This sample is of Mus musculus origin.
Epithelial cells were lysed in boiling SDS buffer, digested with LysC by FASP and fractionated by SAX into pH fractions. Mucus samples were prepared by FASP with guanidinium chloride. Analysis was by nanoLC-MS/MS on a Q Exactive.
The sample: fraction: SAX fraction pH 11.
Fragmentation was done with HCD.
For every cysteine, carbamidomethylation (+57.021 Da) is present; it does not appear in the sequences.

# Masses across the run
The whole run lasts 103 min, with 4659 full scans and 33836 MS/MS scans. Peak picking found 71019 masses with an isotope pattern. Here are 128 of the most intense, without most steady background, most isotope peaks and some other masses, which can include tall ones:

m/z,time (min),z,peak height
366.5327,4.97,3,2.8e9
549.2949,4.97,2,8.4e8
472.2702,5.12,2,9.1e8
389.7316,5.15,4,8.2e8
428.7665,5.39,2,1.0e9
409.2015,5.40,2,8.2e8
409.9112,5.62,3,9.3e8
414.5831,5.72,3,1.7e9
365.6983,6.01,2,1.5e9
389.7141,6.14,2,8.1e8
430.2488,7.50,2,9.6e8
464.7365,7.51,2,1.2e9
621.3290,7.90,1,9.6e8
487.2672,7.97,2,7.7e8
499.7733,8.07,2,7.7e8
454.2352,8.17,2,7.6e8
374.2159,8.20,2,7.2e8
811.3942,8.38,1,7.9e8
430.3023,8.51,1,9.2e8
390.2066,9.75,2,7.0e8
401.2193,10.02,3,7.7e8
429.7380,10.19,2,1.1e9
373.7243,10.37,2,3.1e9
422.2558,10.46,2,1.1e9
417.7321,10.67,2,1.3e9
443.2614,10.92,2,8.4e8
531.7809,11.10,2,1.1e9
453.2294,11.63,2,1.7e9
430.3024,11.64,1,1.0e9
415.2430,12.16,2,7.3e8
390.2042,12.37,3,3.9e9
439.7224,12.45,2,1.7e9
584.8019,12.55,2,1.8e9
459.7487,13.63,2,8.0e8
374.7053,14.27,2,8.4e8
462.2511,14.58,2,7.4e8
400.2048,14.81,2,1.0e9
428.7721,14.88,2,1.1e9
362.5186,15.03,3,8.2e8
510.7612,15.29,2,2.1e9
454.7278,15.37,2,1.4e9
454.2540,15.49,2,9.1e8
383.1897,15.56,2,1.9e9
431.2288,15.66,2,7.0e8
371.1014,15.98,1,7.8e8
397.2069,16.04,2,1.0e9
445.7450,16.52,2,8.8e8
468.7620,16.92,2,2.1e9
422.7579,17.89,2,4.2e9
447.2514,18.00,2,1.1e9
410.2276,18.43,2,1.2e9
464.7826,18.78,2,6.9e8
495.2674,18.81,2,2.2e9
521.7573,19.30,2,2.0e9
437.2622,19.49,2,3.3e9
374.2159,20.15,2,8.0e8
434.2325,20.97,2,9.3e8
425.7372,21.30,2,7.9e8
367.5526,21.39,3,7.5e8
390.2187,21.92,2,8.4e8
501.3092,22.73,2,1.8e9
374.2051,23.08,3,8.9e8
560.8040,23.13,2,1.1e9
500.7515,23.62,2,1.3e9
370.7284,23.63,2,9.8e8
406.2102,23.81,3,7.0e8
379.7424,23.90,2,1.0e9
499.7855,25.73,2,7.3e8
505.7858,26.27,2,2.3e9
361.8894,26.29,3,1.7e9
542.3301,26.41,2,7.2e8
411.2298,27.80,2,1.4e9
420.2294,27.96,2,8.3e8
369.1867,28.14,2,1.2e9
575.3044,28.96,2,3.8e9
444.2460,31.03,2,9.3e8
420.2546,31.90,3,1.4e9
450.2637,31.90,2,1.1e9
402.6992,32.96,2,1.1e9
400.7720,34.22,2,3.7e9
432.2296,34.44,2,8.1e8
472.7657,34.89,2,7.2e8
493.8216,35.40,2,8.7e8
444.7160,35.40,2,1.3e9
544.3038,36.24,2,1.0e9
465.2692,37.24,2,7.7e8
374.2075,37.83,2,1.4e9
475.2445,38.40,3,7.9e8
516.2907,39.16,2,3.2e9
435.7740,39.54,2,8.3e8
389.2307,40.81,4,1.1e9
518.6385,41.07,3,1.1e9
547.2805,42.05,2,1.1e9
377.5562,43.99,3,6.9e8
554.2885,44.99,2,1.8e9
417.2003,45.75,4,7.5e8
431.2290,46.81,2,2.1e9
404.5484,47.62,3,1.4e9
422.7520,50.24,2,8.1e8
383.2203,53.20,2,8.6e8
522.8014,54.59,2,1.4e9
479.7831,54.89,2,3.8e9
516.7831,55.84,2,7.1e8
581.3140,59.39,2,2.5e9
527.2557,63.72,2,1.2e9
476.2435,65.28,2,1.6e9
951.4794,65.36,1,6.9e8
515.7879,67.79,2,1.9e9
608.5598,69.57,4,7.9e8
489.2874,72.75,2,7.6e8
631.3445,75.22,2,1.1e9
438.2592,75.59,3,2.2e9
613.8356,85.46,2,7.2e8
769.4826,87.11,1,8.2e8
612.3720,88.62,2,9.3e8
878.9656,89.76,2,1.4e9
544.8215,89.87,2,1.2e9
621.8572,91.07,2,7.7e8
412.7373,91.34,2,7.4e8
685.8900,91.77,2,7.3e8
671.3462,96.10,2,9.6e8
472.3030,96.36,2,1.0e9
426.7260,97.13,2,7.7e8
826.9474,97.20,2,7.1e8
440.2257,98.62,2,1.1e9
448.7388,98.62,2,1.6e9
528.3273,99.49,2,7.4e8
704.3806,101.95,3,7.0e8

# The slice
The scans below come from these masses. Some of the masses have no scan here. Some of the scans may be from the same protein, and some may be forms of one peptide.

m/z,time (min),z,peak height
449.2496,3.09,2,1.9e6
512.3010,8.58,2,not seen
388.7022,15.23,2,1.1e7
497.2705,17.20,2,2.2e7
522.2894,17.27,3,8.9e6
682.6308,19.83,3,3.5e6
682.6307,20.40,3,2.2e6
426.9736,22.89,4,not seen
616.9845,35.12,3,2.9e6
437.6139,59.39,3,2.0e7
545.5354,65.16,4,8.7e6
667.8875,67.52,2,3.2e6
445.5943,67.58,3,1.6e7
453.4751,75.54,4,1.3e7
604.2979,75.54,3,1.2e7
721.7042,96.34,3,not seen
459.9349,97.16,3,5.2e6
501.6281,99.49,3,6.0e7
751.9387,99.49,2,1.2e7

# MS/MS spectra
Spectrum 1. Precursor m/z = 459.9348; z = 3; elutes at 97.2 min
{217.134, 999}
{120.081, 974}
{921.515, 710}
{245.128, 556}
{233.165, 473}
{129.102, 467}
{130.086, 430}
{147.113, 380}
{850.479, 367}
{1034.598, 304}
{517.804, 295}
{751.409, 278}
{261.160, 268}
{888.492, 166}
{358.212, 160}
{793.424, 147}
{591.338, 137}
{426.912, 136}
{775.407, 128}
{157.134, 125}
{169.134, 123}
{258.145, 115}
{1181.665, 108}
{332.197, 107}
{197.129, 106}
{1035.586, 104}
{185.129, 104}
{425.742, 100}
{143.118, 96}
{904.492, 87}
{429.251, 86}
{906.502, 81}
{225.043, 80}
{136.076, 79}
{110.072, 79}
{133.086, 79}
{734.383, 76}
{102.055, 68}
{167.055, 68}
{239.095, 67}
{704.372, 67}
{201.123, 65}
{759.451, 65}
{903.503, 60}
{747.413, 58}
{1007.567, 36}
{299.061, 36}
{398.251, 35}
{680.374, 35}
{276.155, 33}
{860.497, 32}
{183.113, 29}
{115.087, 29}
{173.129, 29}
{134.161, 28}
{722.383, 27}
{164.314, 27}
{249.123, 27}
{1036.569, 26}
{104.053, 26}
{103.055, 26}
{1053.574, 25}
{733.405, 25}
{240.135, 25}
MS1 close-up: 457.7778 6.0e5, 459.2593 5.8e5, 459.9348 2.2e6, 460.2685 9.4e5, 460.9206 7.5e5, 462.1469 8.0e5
Fragment ions: 147.113 = y1 +K | 276.155 = y2 +E | 680.374 = y5 +RTF | 751.409 = y6 +A | 850.479 = y7 +V | 425.742 = y7^2 | 921.515 = y8 +A | 1034.598 = y9 +L | 517.804 = y9^2 | 1181.665 = y10 +F | 591.338 = y10^2 | 426.912 = y11^3 +P | 197.129 = b2 +VP | 129.102 = y1-18 | 130.086 = y1-17 | 258.145 = y2-18 | 733.405 = y6-18 | 734.383 = y6-17 | 903.503 = y8-18 | 904.492 = y8-17 | 169.134 = a2 | 157.134 = int LA-28 | 185.129 = int LA | 217.134 = int PF-28 | 233.165 = int FL-28 | 245.128 = int PF | 249.123 = int TF | 261.160 = int FL | 332.197 = int FLA | 358.212 = int PFL | 398.251 = int AVAR | 429.251 = int PFLA | 102.055 = imm E | 120.081 = imm F
Peptide matches:
1) VPFLAVARTFEK (confidence 0.99)

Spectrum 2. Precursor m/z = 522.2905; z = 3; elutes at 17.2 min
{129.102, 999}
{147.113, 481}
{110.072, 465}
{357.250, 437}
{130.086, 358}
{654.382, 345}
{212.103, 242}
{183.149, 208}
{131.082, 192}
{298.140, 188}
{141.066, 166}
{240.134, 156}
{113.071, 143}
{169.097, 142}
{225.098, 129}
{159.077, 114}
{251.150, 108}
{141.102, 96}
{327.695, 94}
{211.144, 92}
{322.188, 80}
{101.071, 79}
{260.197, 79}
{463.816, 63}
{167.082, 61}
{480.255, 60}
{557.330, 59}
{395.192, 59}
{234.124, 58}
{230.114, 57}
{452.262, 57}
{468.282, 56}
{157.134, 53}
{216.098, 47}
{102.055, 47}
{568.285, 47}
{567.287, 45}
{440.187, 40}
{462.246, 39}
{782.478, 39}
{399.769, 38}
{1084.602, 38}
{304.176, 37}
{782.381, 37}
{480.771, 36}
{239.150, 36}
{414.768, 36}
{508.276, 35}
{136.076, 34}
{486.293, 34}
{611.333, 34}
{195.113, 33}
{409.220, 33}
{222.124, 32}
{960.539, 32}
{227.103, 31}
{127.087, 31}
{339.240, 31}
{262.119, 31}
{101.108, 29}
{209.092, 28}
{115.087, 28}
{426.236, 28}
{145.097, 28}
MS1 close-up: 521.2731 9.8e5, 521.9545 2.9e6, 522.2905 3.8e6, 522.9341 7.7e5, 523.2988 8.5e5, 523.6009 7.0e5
Fragment ions: 147.113 = y1 +K | 260.197 = y2 +I | 357.250 = y3 +P | 486.293 = y4 +E | 557.330 = y5 +A | 654.382 = y6 +P | 327.695 = y6^2 | 782.478 = y7 +K | 1084.602 = y10 +SSQ | 611.333 = y11^2 +H | 159.077 = b2 +GT | 230.114 = b3 +A | 480.255 = b5 +LH | 567.287 = b6 +S | 782.381 = b8 +SQ | 129.102 = y1-18 | 130.086 = y1-17 | 339.240 = y3-18 | 468.282 = y4-18 | 141.066 = b2-18 | 212.103 = b3-18 | 462.246 = b5-18 | 131.082 = a2 | 452.262 = a5 | 141.102 = int PA-28 | 169.097 = int PA | 183.149 = int PI-28 | 209.092 = int EP-18 | 211.144 = int PI | 216.098 = int SQ | 225.098 = int HS | 227.103 = int EP | 251.150 = int LH | 298.140 = int PAE | 322.188 = int ALH | 395.192 = int PAEP | 409.220 = int ALHS | 426.236 = int KPAE | 440.187 = int HSSQ | 508.276 = int PAEPI | 101.071 = imm Q | 101.108 = imm K | 102.055 = imm E | 110.072 = imm H
Peptide matches:
1) GTALHSSQKPAEPIK via the M+1 peak (confidence 0.99)

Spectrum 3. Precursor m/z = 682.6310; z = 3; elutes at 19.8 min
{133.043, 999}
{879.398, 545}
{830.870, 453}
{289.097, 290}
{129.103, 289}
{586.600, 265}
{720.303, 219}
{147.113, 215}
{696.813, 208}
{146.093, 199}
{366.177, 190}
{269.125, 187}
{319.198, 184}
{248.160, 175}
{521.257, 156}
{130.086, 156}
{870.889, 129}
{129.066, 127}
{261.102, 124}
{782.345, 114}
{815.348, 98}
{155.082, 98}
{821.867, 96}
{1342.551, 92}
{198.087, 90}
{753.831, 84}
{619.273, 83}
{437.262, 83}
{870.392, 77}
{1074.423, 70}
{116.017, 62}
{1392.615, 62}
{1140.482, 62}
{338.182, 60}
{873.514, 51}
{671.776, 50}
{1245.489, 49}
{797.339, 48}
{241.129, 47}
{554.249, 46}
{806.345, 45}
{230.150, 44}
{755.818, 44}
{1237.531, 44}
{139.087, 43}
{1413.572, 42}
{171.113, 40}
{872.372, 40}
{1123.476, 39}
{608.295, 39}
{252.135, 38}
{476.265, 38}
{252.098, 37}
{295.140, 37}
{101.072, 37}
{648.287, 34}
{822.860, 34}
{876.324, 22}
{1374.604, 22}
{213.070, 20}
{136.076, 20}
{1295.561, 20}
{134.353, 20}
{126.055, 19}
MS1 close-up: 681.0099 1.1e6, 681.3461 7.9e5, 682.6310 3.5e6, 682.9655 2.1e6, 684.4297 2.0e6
Fragment ions: 147.113 = y1 +K | 248.160 = y2 +T | 319.198 = y3 +A | 521.257 = y5 +SD | 1123.476 = y10 | 1295.561 = y12 +TA | 648.287 = y12^2 | 1392.615 = y13 +P | 696.813 = y13^2 | 753.831 = y14^2 +N | 782.345 = y15^2 +G | 830.870 = y16^2 +P | 879.398 = y17^2 +P | 586.600 = y17^3 | 129.066 = b2 +AG | 289.097 = b3 +C | 129.103 = y1-18 | 130.086 = y1-17 | 230.150 = y2-18 | 1374.604 = y13-18 | 821.867 = y16-18^2 | 870.392 = y17-18^2 | 870.889 = y17-17^2 | 101.072 = a2 | 261.102 = a3 | 155.082 = int PG | 252.135 = int PPG | 269.125 = int PGN | 366.177 = int PPGN | 133.043 = imm C(cam)
Peptide matches:
1) AGCPPGNPTAGRNCDSDATK (confidence 0.99)

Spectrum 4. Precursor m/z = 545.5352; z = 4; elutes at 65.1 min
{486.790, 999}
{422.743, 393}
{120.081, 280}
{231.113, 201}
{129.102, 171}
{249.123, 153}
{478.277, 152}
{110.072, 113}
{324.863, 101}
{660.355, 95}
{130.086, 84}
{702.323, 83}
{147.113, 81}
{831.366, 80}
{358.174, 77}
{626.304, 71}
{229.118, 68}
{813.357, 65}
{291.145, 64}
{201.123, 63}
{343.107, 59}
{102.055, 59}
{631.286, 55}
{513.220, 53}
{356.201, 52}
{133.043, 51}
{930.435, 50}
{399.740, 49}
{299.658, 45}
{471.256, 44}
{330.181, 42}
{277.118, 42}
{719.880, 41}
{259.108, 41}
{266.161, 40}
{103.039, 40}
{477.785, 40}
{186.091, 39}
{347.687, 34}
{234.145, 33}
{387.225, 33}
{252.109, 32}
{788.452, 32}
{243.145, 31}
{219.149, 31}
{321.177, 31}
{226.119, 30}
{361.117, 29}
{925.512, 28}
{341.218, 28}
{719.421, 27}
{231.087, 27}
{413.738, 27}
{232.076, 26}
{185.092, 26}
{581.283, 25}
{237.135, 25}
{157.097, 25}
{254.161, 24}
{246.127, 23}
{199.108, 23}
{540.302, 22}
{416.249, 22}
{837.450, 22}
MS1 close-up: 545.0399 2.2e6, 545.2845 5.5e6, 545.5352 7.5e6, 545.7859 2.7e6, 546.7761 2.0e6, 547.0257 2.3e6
Fragment ions: 147.113 = y1 +K | 416.249 = y4 +PTA | 719.421 = y6 +FR | 486.790 = y8^2 +PR | 324.863 = y8^3 | 837.450 = y14^2 | 277.118 = b2 +EF | 129.102 = y1-18 | 130.086 = y1-17 | 201.123 = y2-17 | 477.785 = y8-18^2 | 478.277 = y8-17^2 | 259.108 = b2-18 | 358.174 = b3-18 | 831.366 = b7-18 | 102.055 = a1 | 249.123 = a2 | 199.108 = int PT | 229.118 = int VE | 232.076 = int AC | 243.145 = int NK | 254.161 = int PR | 343.107 = int EAC-18 | 361.117 = int EAC | 471.256 = int LNKD | 120.081 = imm F | 133.043 = imm C(cam)
Peptide matches:
1) EFVEACLNKDPRFRPTAK via the M+1 peak (confidence 0.90)

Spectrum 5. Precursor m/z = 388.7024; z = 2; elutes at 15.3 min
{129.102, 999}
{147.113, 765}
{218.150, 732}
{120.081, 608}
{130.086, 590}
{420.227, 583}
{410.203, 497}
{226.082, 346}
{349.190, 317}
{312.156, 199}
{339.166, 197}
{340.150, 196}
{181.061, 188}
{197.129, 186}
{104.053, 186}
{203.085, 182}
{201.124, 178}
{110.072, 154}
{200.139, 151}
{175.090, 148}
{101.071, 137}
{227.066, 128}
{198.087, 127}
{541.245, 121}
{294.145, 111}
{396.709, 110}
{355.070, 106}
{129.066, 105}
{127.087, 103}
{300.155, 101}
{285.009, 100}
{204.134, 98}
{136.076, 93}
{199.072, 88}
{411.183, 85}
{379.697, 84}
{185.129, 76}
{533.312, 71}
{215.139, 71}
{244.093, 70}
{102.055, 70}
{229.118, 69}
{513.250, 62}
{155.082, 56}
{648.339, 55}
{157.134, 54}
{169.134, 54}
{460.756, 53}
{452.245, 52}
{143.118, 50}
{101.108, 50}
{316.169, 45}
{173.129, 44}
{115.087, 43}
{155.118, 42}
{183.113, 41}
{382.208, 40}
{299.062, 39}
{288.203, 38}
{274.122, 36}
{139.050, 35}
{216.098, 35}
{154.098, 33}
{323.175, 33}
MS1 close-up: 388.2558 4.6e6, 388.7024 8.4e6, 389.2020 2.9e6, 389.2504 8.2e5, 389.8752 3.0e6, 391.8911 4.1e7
Fragment ions: 147.113 = y1 +K | 218.150 = y2 +A | 349.190 = y3 +M | 420.227 = y4 +A | 533.312 = y5 +I | 648.339 = y6 +D | 244.093 = b2 +QD | 129.102 = y1-18 | 130.086 = y1-17 | 200.139 = y2-18 | 201.124 = y2-17 | 226.082 = b2-18 | 227.066 = b2-17 | 339.166 = b3-18 | 340.150 = b3-17 | 410.203 = b4-18 | 411.183 = b4-17 | 541.245 = b5-18 | 101.071 = a1 | 216.098 = a2 | 379.697 = parent-18^2 | 157.134 = int IA-28 | 175.090 = int AM-28 | 185.129 = int IA | 203.085 = int AM | 229.118 = int DI | 274.122 = int AMA | 300.155 = int DIA | 316.169 = int IAM | 101.108 = imm K | 104.053 = imm M
Peptide matches:
1) QDIAMAK (confidence 0.99)

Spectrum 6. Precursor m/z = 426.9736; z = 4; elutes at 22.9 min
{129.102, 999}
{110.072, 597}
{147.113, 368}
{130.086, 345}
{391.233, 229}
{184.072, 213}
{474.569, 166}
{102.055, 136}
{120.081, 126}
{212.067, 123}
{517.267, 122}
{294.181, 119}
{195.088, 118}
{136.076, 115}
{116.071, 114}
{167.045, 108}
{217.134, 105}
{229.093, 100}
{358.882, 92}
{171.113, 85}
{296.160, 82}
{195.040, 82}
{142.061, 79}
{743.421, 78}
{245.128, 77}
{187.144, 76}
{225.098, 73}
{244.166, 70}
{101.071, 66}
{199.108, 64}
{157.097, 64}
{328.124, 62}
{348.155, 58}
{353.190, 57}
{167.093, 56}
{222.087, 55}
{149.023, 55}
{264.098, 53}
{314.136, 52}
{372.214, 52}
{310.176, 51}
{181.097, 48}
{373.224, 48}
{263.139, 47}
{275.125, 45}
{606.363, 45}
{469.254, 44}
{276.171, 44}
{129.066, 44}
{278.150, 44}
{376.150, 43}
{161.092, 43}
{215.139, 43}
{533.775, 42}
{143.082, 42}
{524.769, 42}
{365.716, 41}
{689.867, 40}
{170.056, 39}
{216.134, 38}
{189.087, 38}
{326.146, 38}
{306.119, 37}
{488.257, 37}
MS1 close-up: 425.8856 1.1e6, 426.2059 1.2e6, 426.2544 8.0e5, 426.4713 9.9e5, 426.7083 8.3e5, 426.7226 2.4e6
Fragment ions: 147.113 = y1 +K | 294.181 = y2 +F | 391.233 = y3 +P | 606.363 = y5 +SK | 743.421 = y6 +H | 372.214 = y6^2 | 469.254 = y8^2 +GH | 533.775 = y9^2 +E | 229.093 = b2 +NN | 326.146 = b3 +P | 129.102 = y1-18 | 130.086 = y1-17 | 276.171 = y2-18 | 373.224 = y3-18 | 524.769 = y9-18^2 | 212.067 = b2-17 | 278.150 = int PPT-18 | 296.160 = int PPT | 353.190 = int HSK | 102.055 = imm E | 110.072 = imm H | 120.081 = imm F
Peptide matches:
1) NNPPTLEGHHSKPFK via the M+2 peak (confidence 0.99)

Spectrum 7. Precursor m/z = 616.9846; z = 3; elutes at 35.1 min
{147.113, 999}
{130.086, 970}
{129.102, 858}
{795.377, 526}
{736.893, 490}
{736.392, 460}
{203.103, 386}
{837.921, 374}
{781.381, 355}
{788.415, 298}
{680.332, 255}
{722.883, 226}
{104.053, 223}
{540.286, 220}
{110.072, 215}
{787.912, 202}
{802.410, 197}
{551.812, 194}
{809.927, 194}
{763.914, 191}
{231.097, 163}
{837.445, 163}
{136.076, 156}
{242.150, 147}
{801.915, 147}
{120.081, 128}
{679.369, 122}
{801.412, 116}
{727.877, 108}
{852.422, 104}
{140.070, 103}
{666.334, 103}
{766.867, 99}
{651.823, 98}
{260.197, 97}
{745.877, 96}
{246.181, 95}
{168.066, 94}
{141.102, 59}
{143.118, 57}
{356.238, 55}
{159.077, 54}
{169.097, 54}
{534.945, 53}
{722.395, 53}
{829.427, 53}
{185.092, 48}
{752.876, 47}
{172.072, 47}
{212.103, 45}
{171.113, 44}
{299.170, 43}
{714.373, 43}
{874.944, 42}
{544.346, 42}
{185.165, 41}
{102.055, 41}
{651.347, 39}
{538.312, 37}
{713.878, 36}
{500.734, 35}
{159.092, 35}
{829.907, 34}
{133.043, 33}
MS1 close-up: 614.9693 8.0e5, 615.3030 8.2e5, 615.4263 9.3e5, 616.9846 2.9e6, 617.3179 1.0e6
Fragment ions: 147.113 = y1 +K | 260.197 = y2 +I | 651.347 = y6 | 809.927 = y14^2 | 540.286 = y14^3 | 231.097 = b2 +TE | 500.734 = b8^2 | 766.867 = b13^2 | 795.377 = b14^2 +G | 129.102 = y1-18 | 130.086 = y1-17 | 801.412 = y14-17^2 | 203.103 = a2 | 102.055 = imm E | 133.043 = imm C(cam) | 136.076 = imm Y | 801.915 = y14-17^2 M+1 | 802.410 = y14-17^2 M+2
Peptide matches:
1) TEPAERCRVVYNGGIK (confidence 0.90)

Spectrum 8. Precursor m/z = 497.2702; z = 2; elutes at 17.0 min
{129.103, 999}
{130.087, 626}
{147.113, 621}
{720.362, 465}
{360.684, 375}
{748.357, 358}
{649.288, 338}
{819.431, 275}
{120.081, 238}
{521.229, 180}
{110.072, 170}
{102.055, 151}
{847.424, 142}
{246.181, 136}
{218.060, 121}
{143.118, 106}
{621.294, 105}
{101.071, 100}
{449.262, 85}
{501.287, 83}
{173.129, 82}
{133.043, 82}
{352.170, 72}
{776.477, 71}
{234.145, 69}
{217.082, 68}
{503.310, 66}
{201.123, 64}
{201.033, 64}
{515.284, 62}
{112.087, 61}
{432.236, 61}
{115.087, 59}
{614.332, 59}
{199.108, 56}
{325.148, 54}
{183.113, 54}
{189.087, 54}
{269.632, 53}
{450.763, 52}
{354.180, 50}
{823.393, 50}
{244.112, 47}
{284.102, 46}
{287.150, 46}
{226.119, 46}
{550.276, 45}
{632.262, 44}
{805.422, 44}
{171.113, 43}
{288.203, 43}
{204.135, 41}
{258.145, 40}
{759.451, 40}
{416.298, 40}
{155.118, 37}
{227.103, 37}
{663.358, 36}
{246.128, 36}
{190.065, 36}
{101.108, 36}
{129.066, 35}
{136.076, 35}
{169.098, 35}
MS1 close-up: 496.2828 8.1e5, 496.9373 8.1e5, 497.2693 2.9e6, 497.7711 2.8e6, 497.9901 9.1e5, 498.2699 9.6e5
Fragment ions: 147.113 = y1 +K | 246.181 = y2 +V | 776.477 = y6 | 218.060 = b2 +GC | 521.229 = b4 +FR | 649.288 = b5 +Q | 325.148 = b5^2 | 748.357 = b6 +V | 847.424 = b7 +V | 129.103 = y1-18 | 130.087 = y1-17 | 759.451 = y6-17 | 632.262 = b5-17 | 190.065 = a2 | 621.294 = a5 | 720.362 = a6 | 819.431 = a7 | 432.236 = int FRQ | 101.071 = imm Q | 101.108 = imm K | 112.087 = imm R-17 | 120.081 = imm F | 133.043 = imm C(cam)
Peptide matches:
1) GCFRQVVK (confidence 0.98)

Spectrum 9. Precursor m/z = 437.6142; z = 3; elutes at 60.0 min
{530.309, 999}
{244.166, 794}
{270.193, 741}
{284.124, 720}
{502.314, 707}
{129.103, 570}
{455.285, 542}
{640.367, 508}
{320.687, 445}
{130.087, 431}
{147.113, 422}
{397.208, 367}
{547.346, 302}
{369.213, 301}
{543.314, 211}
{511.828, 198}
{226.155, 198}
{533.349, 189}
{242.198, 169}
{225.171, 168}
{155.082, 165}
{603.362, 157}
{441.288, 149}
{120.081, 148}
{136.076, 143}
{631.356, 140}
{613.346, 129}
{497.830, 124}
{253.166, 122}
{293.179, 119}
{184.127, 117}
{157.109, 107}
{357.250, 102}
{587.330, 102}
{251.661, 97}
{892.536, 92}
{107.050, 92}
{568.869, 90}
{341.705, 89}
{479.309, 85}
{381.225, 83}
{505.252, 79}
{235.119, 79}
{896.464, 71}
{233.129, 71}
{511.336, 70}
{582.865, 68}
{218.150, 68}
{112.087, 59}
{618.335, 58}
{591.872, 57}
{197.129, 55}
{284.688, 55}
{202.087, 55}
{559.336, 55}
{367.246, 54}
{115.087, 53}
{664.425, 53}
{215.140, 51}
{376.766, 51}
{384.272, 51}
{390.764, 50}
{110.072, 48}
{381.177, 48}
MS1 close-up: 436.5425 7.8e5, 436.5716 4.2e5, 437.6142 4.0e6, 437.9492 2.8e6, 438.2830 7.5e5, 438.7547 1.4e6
Fragment ions: 147.113 = y1 +K | 218.150 = y2 +A | 270.193 = b2 +LR | 284.688 = b5^2 +AAR | 390.764 = b7^2 +LV | 455.285 = b8^2 +E | 511.828 = b9^2 +I | 547.346 = b10^2 +A | 582.865 = b11^2 +A | 129.103 = y1-18 | 130.087 = y1-17 | 441.288 = y8-18^2 | 253.166 = b2-17 | 664.425 = b6-17 | 892.536 = b8-17 | 242.198 = a2 | 112.087 = imm R-17
Peptide matches:
1) LRAARLVEIAAK (confidence 0.99)

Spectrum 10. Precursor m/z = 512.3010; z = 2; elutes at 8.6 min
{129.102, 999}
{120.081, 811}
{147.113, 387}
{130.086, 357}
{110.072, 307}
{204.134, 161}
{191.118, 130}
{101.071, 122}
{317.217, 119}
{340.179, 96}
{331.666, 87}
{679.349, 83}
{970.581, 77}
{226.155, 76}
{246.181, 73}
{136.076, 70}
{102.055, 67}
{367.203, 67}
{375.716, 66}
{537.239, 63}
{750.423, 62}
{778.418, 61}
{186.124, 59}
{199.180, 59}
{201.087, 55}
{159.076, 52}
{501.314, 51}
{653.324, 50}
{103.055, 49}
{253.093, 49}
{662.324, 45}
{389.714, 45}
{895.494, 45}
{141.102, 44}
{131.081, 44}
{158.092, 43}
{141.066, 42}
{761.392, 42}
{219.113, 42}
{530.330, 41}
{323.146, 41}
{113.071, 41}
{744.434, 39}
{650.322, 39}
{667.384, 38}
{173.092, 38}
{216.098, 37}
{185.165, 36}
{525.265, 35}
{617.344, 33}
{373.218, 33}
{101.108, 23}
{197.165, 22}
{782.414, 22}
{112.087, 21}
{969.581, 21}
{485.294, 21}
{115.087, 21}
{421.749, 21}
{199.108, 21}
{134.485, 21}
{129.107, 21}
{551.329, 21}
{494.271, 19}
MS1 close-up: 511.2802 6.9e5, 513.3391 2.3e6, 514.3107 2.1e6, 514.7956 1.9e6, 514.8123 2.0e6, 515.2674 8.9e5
Fragment ions: 147.113 = y1 +K | 246.181 = y2 +V | 530.330 = y5 +ANV | 667.384 = y6 +H | 782.414 = y7 +D | 895.494 = y8 +L | 494.271 = b4 | 679.349 = b6 +AN | 340.179 = b6^2 | 778.418 = b7 +V | 389.714 = b7^2 | 129.102 = y1-18 | 130.086 = y1-17 | 662.324 = b6-17 | 331.666 = b6-17^2 | 761.392 = b7-17 | 101.108 = a1 | 750.423 = a7 | 323.146 = int HAN | 110.072 = imm H
Peptide matches:
1) KLDHANVVK (confidence 0.99)

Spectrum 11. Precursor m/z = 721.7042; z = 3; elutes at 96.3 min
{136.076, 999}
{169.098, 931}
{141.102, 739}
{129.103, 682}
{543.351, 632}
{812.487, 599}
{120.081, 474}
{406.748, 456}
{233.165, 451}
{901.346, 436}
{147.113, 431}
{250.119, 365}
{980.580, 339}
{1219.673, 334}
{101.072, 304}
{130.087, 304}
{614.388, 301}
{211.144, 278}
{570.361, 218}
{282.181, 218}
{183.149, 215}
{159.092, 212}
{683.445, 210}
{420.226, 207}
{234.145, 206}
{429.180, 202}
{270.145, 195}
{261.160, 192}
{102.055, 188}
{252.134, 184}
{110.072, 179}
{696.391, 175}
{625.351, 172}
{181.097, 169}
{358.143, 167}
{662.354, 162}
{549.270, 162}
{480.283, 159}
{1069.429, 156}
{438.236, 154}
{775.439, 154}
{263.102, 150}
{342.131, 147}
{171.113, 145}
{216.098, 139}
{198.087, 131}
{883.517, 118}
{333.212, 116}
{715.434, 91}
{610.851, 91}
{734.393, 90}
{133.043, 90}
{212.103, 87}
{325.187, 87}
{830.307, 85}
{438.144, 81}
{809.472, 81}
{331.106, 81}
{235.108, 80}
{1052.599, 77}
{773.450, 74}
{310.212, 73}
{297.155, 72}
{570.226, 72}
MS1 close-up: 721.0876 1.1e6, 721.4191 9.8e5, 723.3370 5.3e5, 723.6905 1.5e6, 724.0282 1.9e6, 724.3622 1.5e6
Fragment ions: 147.113 = y1 +K | 234.145 = y2 +S | 333.212 = y3 +V | 543.351 = y5 +PI | 614.388 = y6 +A | 715.434 = y7 +T | 812.487 = y8 +P | 406.748 = y8^2 | 980.580 = y10 +PA | 570.226 = b5 | 830.307 = b7 +ME | 901.346 = b8 +A | 1069.429 = b10 +PA | 129.103 = y1-18 | 130.087 = y1-17 | 252.134 = int APT-18 | 270.145 = int APT | 282.181 = int PAL | 310.212 = int PIV | 342.131 = int PDE | 358.143 = int EPM | 429.180 = int PMEA | 438.236 = int PAPTA | 480.283 = int PTAPI | 102.055 = imm E
Peptide matches:
1) MPDEPMEAPALPAPTAPIVSK via the M+1 peak (confidence 0.99)

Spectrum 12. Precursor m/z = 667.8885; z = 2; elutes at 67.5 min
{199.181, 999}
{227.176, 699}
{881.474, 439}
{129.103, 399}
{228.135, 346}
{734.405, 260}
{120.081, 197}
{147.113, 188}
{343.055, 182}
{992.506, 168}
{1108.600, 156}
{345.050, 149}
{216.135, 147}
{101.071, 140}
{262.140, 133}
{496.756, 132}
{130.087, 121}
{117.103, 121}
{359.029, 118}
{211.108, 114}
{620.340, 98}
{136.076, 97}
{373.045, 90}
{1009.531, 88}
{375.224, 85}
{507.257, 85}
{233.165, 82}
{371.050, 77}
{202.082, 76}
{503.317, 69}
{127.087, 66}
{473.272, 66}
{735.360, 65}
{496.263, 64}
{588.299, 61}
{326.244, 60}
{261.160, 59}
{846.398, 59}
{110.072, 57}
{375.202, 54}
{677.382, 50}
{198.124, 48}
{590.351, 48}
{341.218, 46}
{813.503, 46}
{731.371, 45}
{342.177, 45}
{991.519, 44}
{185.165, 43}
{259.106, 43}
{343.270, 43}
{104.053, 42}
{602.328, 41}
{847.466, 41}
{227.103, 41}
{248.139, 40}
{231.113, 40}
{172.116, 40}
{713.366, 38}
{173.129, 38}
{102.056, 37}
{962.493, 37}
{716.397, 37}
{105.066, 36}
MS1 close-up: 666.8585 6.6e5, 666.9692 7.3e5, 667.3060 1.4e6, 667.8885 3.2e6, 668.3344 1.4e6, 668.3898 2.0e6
Fragment ions: 147.113 = y1 +K | 262.140 = y2 +D | 375.224 = y3 +I | 503.317 = y4 +K | 590.351 = y5 +S | 677.382 = y6 +S | 734.405 = y7 +G | 881.474 = y8 +F | 1009.531 = y9 +Q | 1108.600 = y10 +V | 227.176 = b2 +LI | 326.244 = b3 +V | 129.103 = y1-18 | 130.087 = y1-17 | 716.397 = y7-18 | 991.519 = y9-18 | 992.506 = y9-17 | 496.263 = y9-18^2 | 496.756 = y9-17^2 | 199.181 = a2 | 198.124 = int SK-18 | 216.135 = int SK | 228.135 = int VQ | 341.218 = int IVQ | 375.202 = int VQF | 101.071 = imm Q | 120.081 = imm F
Peptide matches:
1) LIVQFGSSKIDK (confidence 0.99)

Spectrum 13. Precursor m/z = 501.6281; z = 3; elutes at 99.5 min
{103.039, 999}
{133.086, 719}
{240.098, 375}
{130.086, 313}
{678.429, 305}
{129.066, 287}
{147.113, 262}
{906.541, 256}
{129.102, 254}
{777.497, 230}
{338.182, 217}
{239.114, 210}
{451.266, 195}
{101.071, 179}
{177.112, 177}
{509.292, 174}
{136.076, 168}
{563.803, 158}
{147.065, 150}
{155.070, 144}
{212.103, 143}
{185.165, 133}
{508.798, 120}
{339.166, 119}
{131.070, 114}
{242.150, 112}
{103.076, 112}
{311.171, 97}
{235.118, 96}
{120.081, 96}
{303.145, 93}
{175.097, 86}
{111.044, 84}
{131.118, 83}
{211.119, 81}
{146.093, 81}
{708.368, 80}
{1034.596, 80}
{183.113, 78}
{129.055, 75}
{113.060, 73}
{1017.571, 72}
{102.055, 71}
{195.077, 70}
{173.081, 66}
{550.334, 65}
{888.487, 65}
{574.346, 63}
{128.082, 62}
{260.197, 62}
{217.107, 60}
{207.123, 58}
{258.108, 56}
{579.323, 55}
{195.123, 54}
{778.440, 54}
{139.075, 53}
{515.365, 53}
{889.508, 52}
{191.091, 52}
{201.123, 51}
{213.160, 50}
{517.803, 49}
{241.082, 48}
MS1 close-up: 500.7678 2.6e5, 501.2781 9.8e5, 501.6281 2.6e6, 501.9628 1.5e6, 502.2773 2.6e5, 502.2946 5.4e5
Fragment ions: 147.113 = y1 +K | 260.197 = y2 +L | 515.365 = y4 +RV | 678.429 = y5 +Y | 777.497 = y6 +V | 906.541 = y7 +E | 1034.596 = y8 +Q | 517.803 = y8^2 | 574.346 = y9^2 +L | 129.102 = y1-18 | 130.086 = y1-17 | 889.508 = y7-17 | 1017.571 = y8-17 | 508.798 = y8-18^2 | 509.292 = y8-17^2 | 239.114 = b2-18 | 240.098 = b2-17 | 338.182 = b3-18 | 339.166 = b3-17 | 451.266 = b4-18 | 579.323 = b5-18 | 708.368 = b6-18 | 563.803 = b9-18^2 | 101.071 = a1 | 185.165 = int VL-28 | 213.160 = int VL | 242.150 = int LQ | 258.108 = int QE | 102.055 = imm E | 136.076 = imm Y
Peptide matches:
1) QQVLQEVYRVLK (confidence 0.99)

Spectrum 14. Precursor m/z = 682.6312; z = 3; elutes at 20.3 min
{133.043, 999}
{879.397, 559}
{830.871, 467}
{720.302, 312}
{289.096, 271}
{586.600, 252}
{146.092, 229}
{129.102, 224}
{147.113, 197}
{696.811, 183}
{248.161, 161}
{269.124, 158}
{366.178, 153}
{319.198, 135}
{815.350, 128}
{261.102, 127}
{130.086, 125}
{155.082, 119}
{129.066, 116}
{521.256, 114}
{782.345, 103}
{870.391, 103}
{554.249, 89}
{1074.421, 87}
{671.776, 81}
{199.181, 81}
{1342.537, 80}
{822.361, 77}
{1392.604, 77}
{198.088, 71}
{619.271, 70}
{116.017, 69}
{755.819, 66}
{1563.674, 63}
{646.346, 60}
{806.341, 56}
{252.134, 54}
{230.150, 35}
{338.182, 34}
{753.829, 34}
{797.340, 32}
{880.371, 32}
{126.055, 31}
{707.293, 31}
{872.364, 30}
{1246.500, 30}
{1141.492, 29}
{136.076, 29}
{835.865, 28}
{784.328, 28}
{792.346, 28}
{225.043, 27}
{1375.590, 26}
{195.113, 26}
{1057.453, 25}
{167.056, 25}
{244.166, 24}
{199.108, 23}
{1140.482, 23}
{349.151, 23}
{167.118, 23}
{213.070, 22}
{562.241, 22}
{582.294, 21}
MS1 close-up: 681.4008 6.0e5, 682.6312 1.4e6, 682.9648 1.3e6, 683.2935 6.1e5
Same precursor as scan 3. Recurring here: that scan's y5, y13, y13^2, y14^2, y15^2, y16^2, y17^2 and y17^3.
Fragment ions: 147.113 = y1 +K | 248.161 = y2 +T | 319.198 = y3 +A | 521.256 = y5 +SD | 562.241 = y10^2 | 1392.604 = y13 +PTA | 696.811 = y13^2 | 753.829 = y14^2 +N | 1563.674 = y15 +G | 782.345 = y15^2 | 830.871 = y16^2 +P | 879.397 = y17^2 +P | 586.600 = y17^3 | 129.066 = b2 +AG | 289.096 = b3 +C | 129.102 = y1-18 | 130.086 = y1-17 | 230.150 = y2-18 | 1375.590 = y13-17 | 822.361 = y16-17^2 | 870.391 = y17-18^2 | 261.102 = a3 | 155.082 = int PG | 167.118 = int PP-28 | 195.113 = int PP | 199.108 = int PT | 252.134 = int PPG | 269.124 = int PGN | 366.178 = int PPGN | 133.043 = imm C(cam)
Peptide matches:
1) AGCPPGNPTAGRNCDSDATK (confidence 0.99)

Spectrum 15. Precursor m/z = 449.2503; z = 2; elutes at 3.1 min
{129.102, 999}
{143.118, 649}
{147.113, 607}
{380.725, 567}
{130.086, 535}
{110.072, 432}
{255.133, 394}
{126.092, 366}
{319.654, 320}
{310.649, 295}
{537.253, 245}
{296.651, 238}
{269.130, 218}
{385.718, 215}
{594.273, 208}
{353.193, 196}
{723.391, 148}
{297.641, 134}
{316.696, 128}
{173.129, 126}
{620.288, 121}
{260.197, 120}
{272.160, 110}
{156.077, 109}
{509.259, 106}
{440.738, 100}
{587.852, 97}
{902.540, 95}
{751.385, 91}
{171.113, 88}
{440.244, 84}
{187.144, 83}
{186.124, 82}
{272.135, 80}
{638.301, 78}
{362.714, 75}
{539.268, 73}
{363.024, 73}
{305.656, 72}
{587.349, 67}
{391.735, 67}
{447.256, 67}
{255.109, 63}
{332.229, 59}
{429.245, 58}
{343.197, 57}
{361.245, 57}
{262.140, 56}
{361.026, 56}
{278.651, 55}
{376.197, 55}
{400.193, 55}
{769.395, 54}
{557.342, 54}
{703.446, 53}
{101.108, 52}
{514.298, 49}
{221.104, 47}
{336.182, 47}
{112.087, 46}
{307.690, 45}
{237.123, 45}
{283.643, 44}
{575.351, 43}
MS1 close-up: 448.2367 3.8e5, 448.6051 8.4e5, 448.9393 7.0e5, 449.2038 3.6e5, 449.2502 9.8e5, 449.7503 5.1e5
Fragment ions: 147.113 = y1 +K | 260.197 = y2 +L | 361.245 = y3 +T | 391.735 = y6^2 +RQH | 272.135 = b2 +DR | 400.193 = b3 +Q | 537.253 = b4 +H | 269.130 = b4^2 | 638.301 = b5 +T | 319.654 = b5^2 | 751.385 = b6 +L | 376.197 = b6^2 | 129.102 = y1-18 | 130.086 = y1-17 | 255.109 = b2-17 | 620.288 = b5-18 | 310.649 = b5-18^2 | 509.259 = a4 | 723.391 = a6 | 440.244 = parent-18^2 | 440.738 = parent-17^2 | 101.108 = imm K | 110.072 = imm H | 112.087 = imm R-17
Peptide matches:
1) DRQHTLK (confidence 0.99)

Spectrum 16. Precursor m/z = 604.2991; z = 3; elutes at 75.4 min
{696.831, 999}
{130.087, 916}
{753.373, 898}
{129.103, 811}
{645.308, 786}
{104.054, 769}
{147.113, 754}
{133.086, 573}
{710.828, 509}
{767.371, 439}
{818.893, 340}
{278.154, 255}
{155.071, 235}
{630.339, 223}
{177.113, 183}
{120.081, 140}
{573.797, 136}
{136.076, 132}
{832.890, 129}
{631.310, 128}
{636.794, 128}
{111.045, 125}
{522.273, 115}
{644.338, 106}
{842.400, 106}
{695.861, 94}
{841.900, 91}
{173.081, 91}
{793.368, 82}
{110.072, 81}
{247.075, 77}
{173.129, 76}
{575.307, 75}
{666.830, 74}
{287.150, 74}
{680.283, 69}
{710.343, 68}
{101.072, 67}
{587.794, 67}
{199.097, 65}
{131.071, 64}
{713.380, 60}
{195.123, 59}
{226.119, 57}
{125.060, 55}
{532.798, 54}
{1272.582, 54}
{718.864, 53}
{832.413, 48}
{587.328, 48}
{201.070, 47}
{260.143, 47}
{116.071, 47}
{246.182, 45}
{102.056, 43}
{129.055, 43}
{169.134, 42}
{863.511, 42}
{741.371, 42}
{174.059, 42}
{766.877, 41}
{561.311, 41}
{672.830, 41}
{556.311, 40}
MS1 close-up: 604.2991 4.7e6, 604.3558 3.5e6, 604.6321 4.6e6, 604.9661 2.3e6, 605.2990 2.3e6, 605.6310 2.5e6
Fragment ions: 147.113 = y1 +K | 278.154 = y2 +M | 522.273 = y4 +ML | 247.075 = b2 +MD | 680.283 = b5 +NYR | 793.368 = b6 +I | 645.308 = b10^2 | 710.828 = b11^2 +M | 767.371 = b12^2 +L | 832.890 = b13^2 +M | 129.103 = y1-18 | 130.087 = y1-17 | 260.143 = y2-18 | 1272.582 = b10-17 | 636.794 = b10-17^2 | 741.371 = int PRENML | 102.056 = imm E | 104.054 = imm M | 136.076 = imm Y
Peptide matches:
1) MDNYRIPRENMLMK (confidence 0.99)

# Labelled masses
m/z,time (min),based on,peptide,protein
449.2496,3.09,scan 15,DRQHTLK,App
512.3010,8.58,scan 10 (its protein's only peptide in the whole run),KLDHANVVK,Chuk (rests on one peptide)
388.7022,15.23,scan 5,QDIAMAK,Srprb
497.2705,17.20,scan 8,GCFRQVVK,Pzp
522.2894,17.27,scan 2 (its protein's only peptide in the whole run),GTALHSSQKPAEPIK via the M+1 peak,Stk25 (rests on one peptide)
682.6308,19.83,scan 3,AGCPPGNPTAGRNCDSDATK,Wars1
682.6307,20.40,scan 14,AGCPPGNPTAGRNCDSDATK,Wars1
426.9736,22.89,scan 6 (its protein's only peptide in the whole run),NNPPTLEGHHSKPFK via the M+2 peak,Stk25 (rests on one peptide)
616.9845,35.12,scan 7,TEPAERCRVVYNGGIK,As3mt
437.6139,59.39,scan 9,LRAARLVEIAAK,Acox1
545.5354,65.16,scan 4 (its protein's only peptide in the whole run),EFVEACLNKDPRFRPTAK via the M+1 peak,Stk25 (rests on one peptide)
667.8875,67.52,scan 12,LIVQFGSSKIDK,Wars1
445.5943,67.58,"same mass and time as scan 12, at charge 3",LIVQFGSSKIDK,Wars1
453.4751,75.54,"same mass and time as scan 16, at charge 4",MDNYRIPRENMLMK,Acox1
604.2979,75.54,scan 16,MDNYRIPRENMLMK,Acox1
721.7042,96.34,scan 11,MPDEPMEAPALPAPTAPIVSK via the M+1 peak,Brd3
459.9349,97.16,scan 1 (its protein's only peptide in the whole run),VPFLAVARTFEK,Lig1 (rests on one peptide)
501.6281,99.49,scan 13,QQVLQEVYRVLK,As3mt
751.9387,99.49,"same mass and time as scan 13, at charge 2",QQVLQEVYRVLK,As3mt

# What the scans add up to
- Scans 2, 4 and 6: 3 peptides of Serine/threonine-protein kinase 25 (Stk25, Q9Z2W1). These scans cover residues 230-262 and 336-350 of its 426 residues.
- Scans 3, 12 and 14: 2 peptides of Tryptophan--tRNA ligase, cytoplasmic (Wars1, P32921). These scans cover residues 64-83 and 107-118 of its 481 residues.
- Scans 7 and 13: 2 peptides of Arsenite methyltransferase (As3mt, Q91WU5). These scans cover residues 166-177 and 266-281 of its 376 residues.
- Scans 9 and 16: 2 peptides of Peroxisomal acyl-coenzyme A oxidase 1 (Acox1, Q9R0H0). These scans cover residues 242-255 and 489-500 of its 661 residues.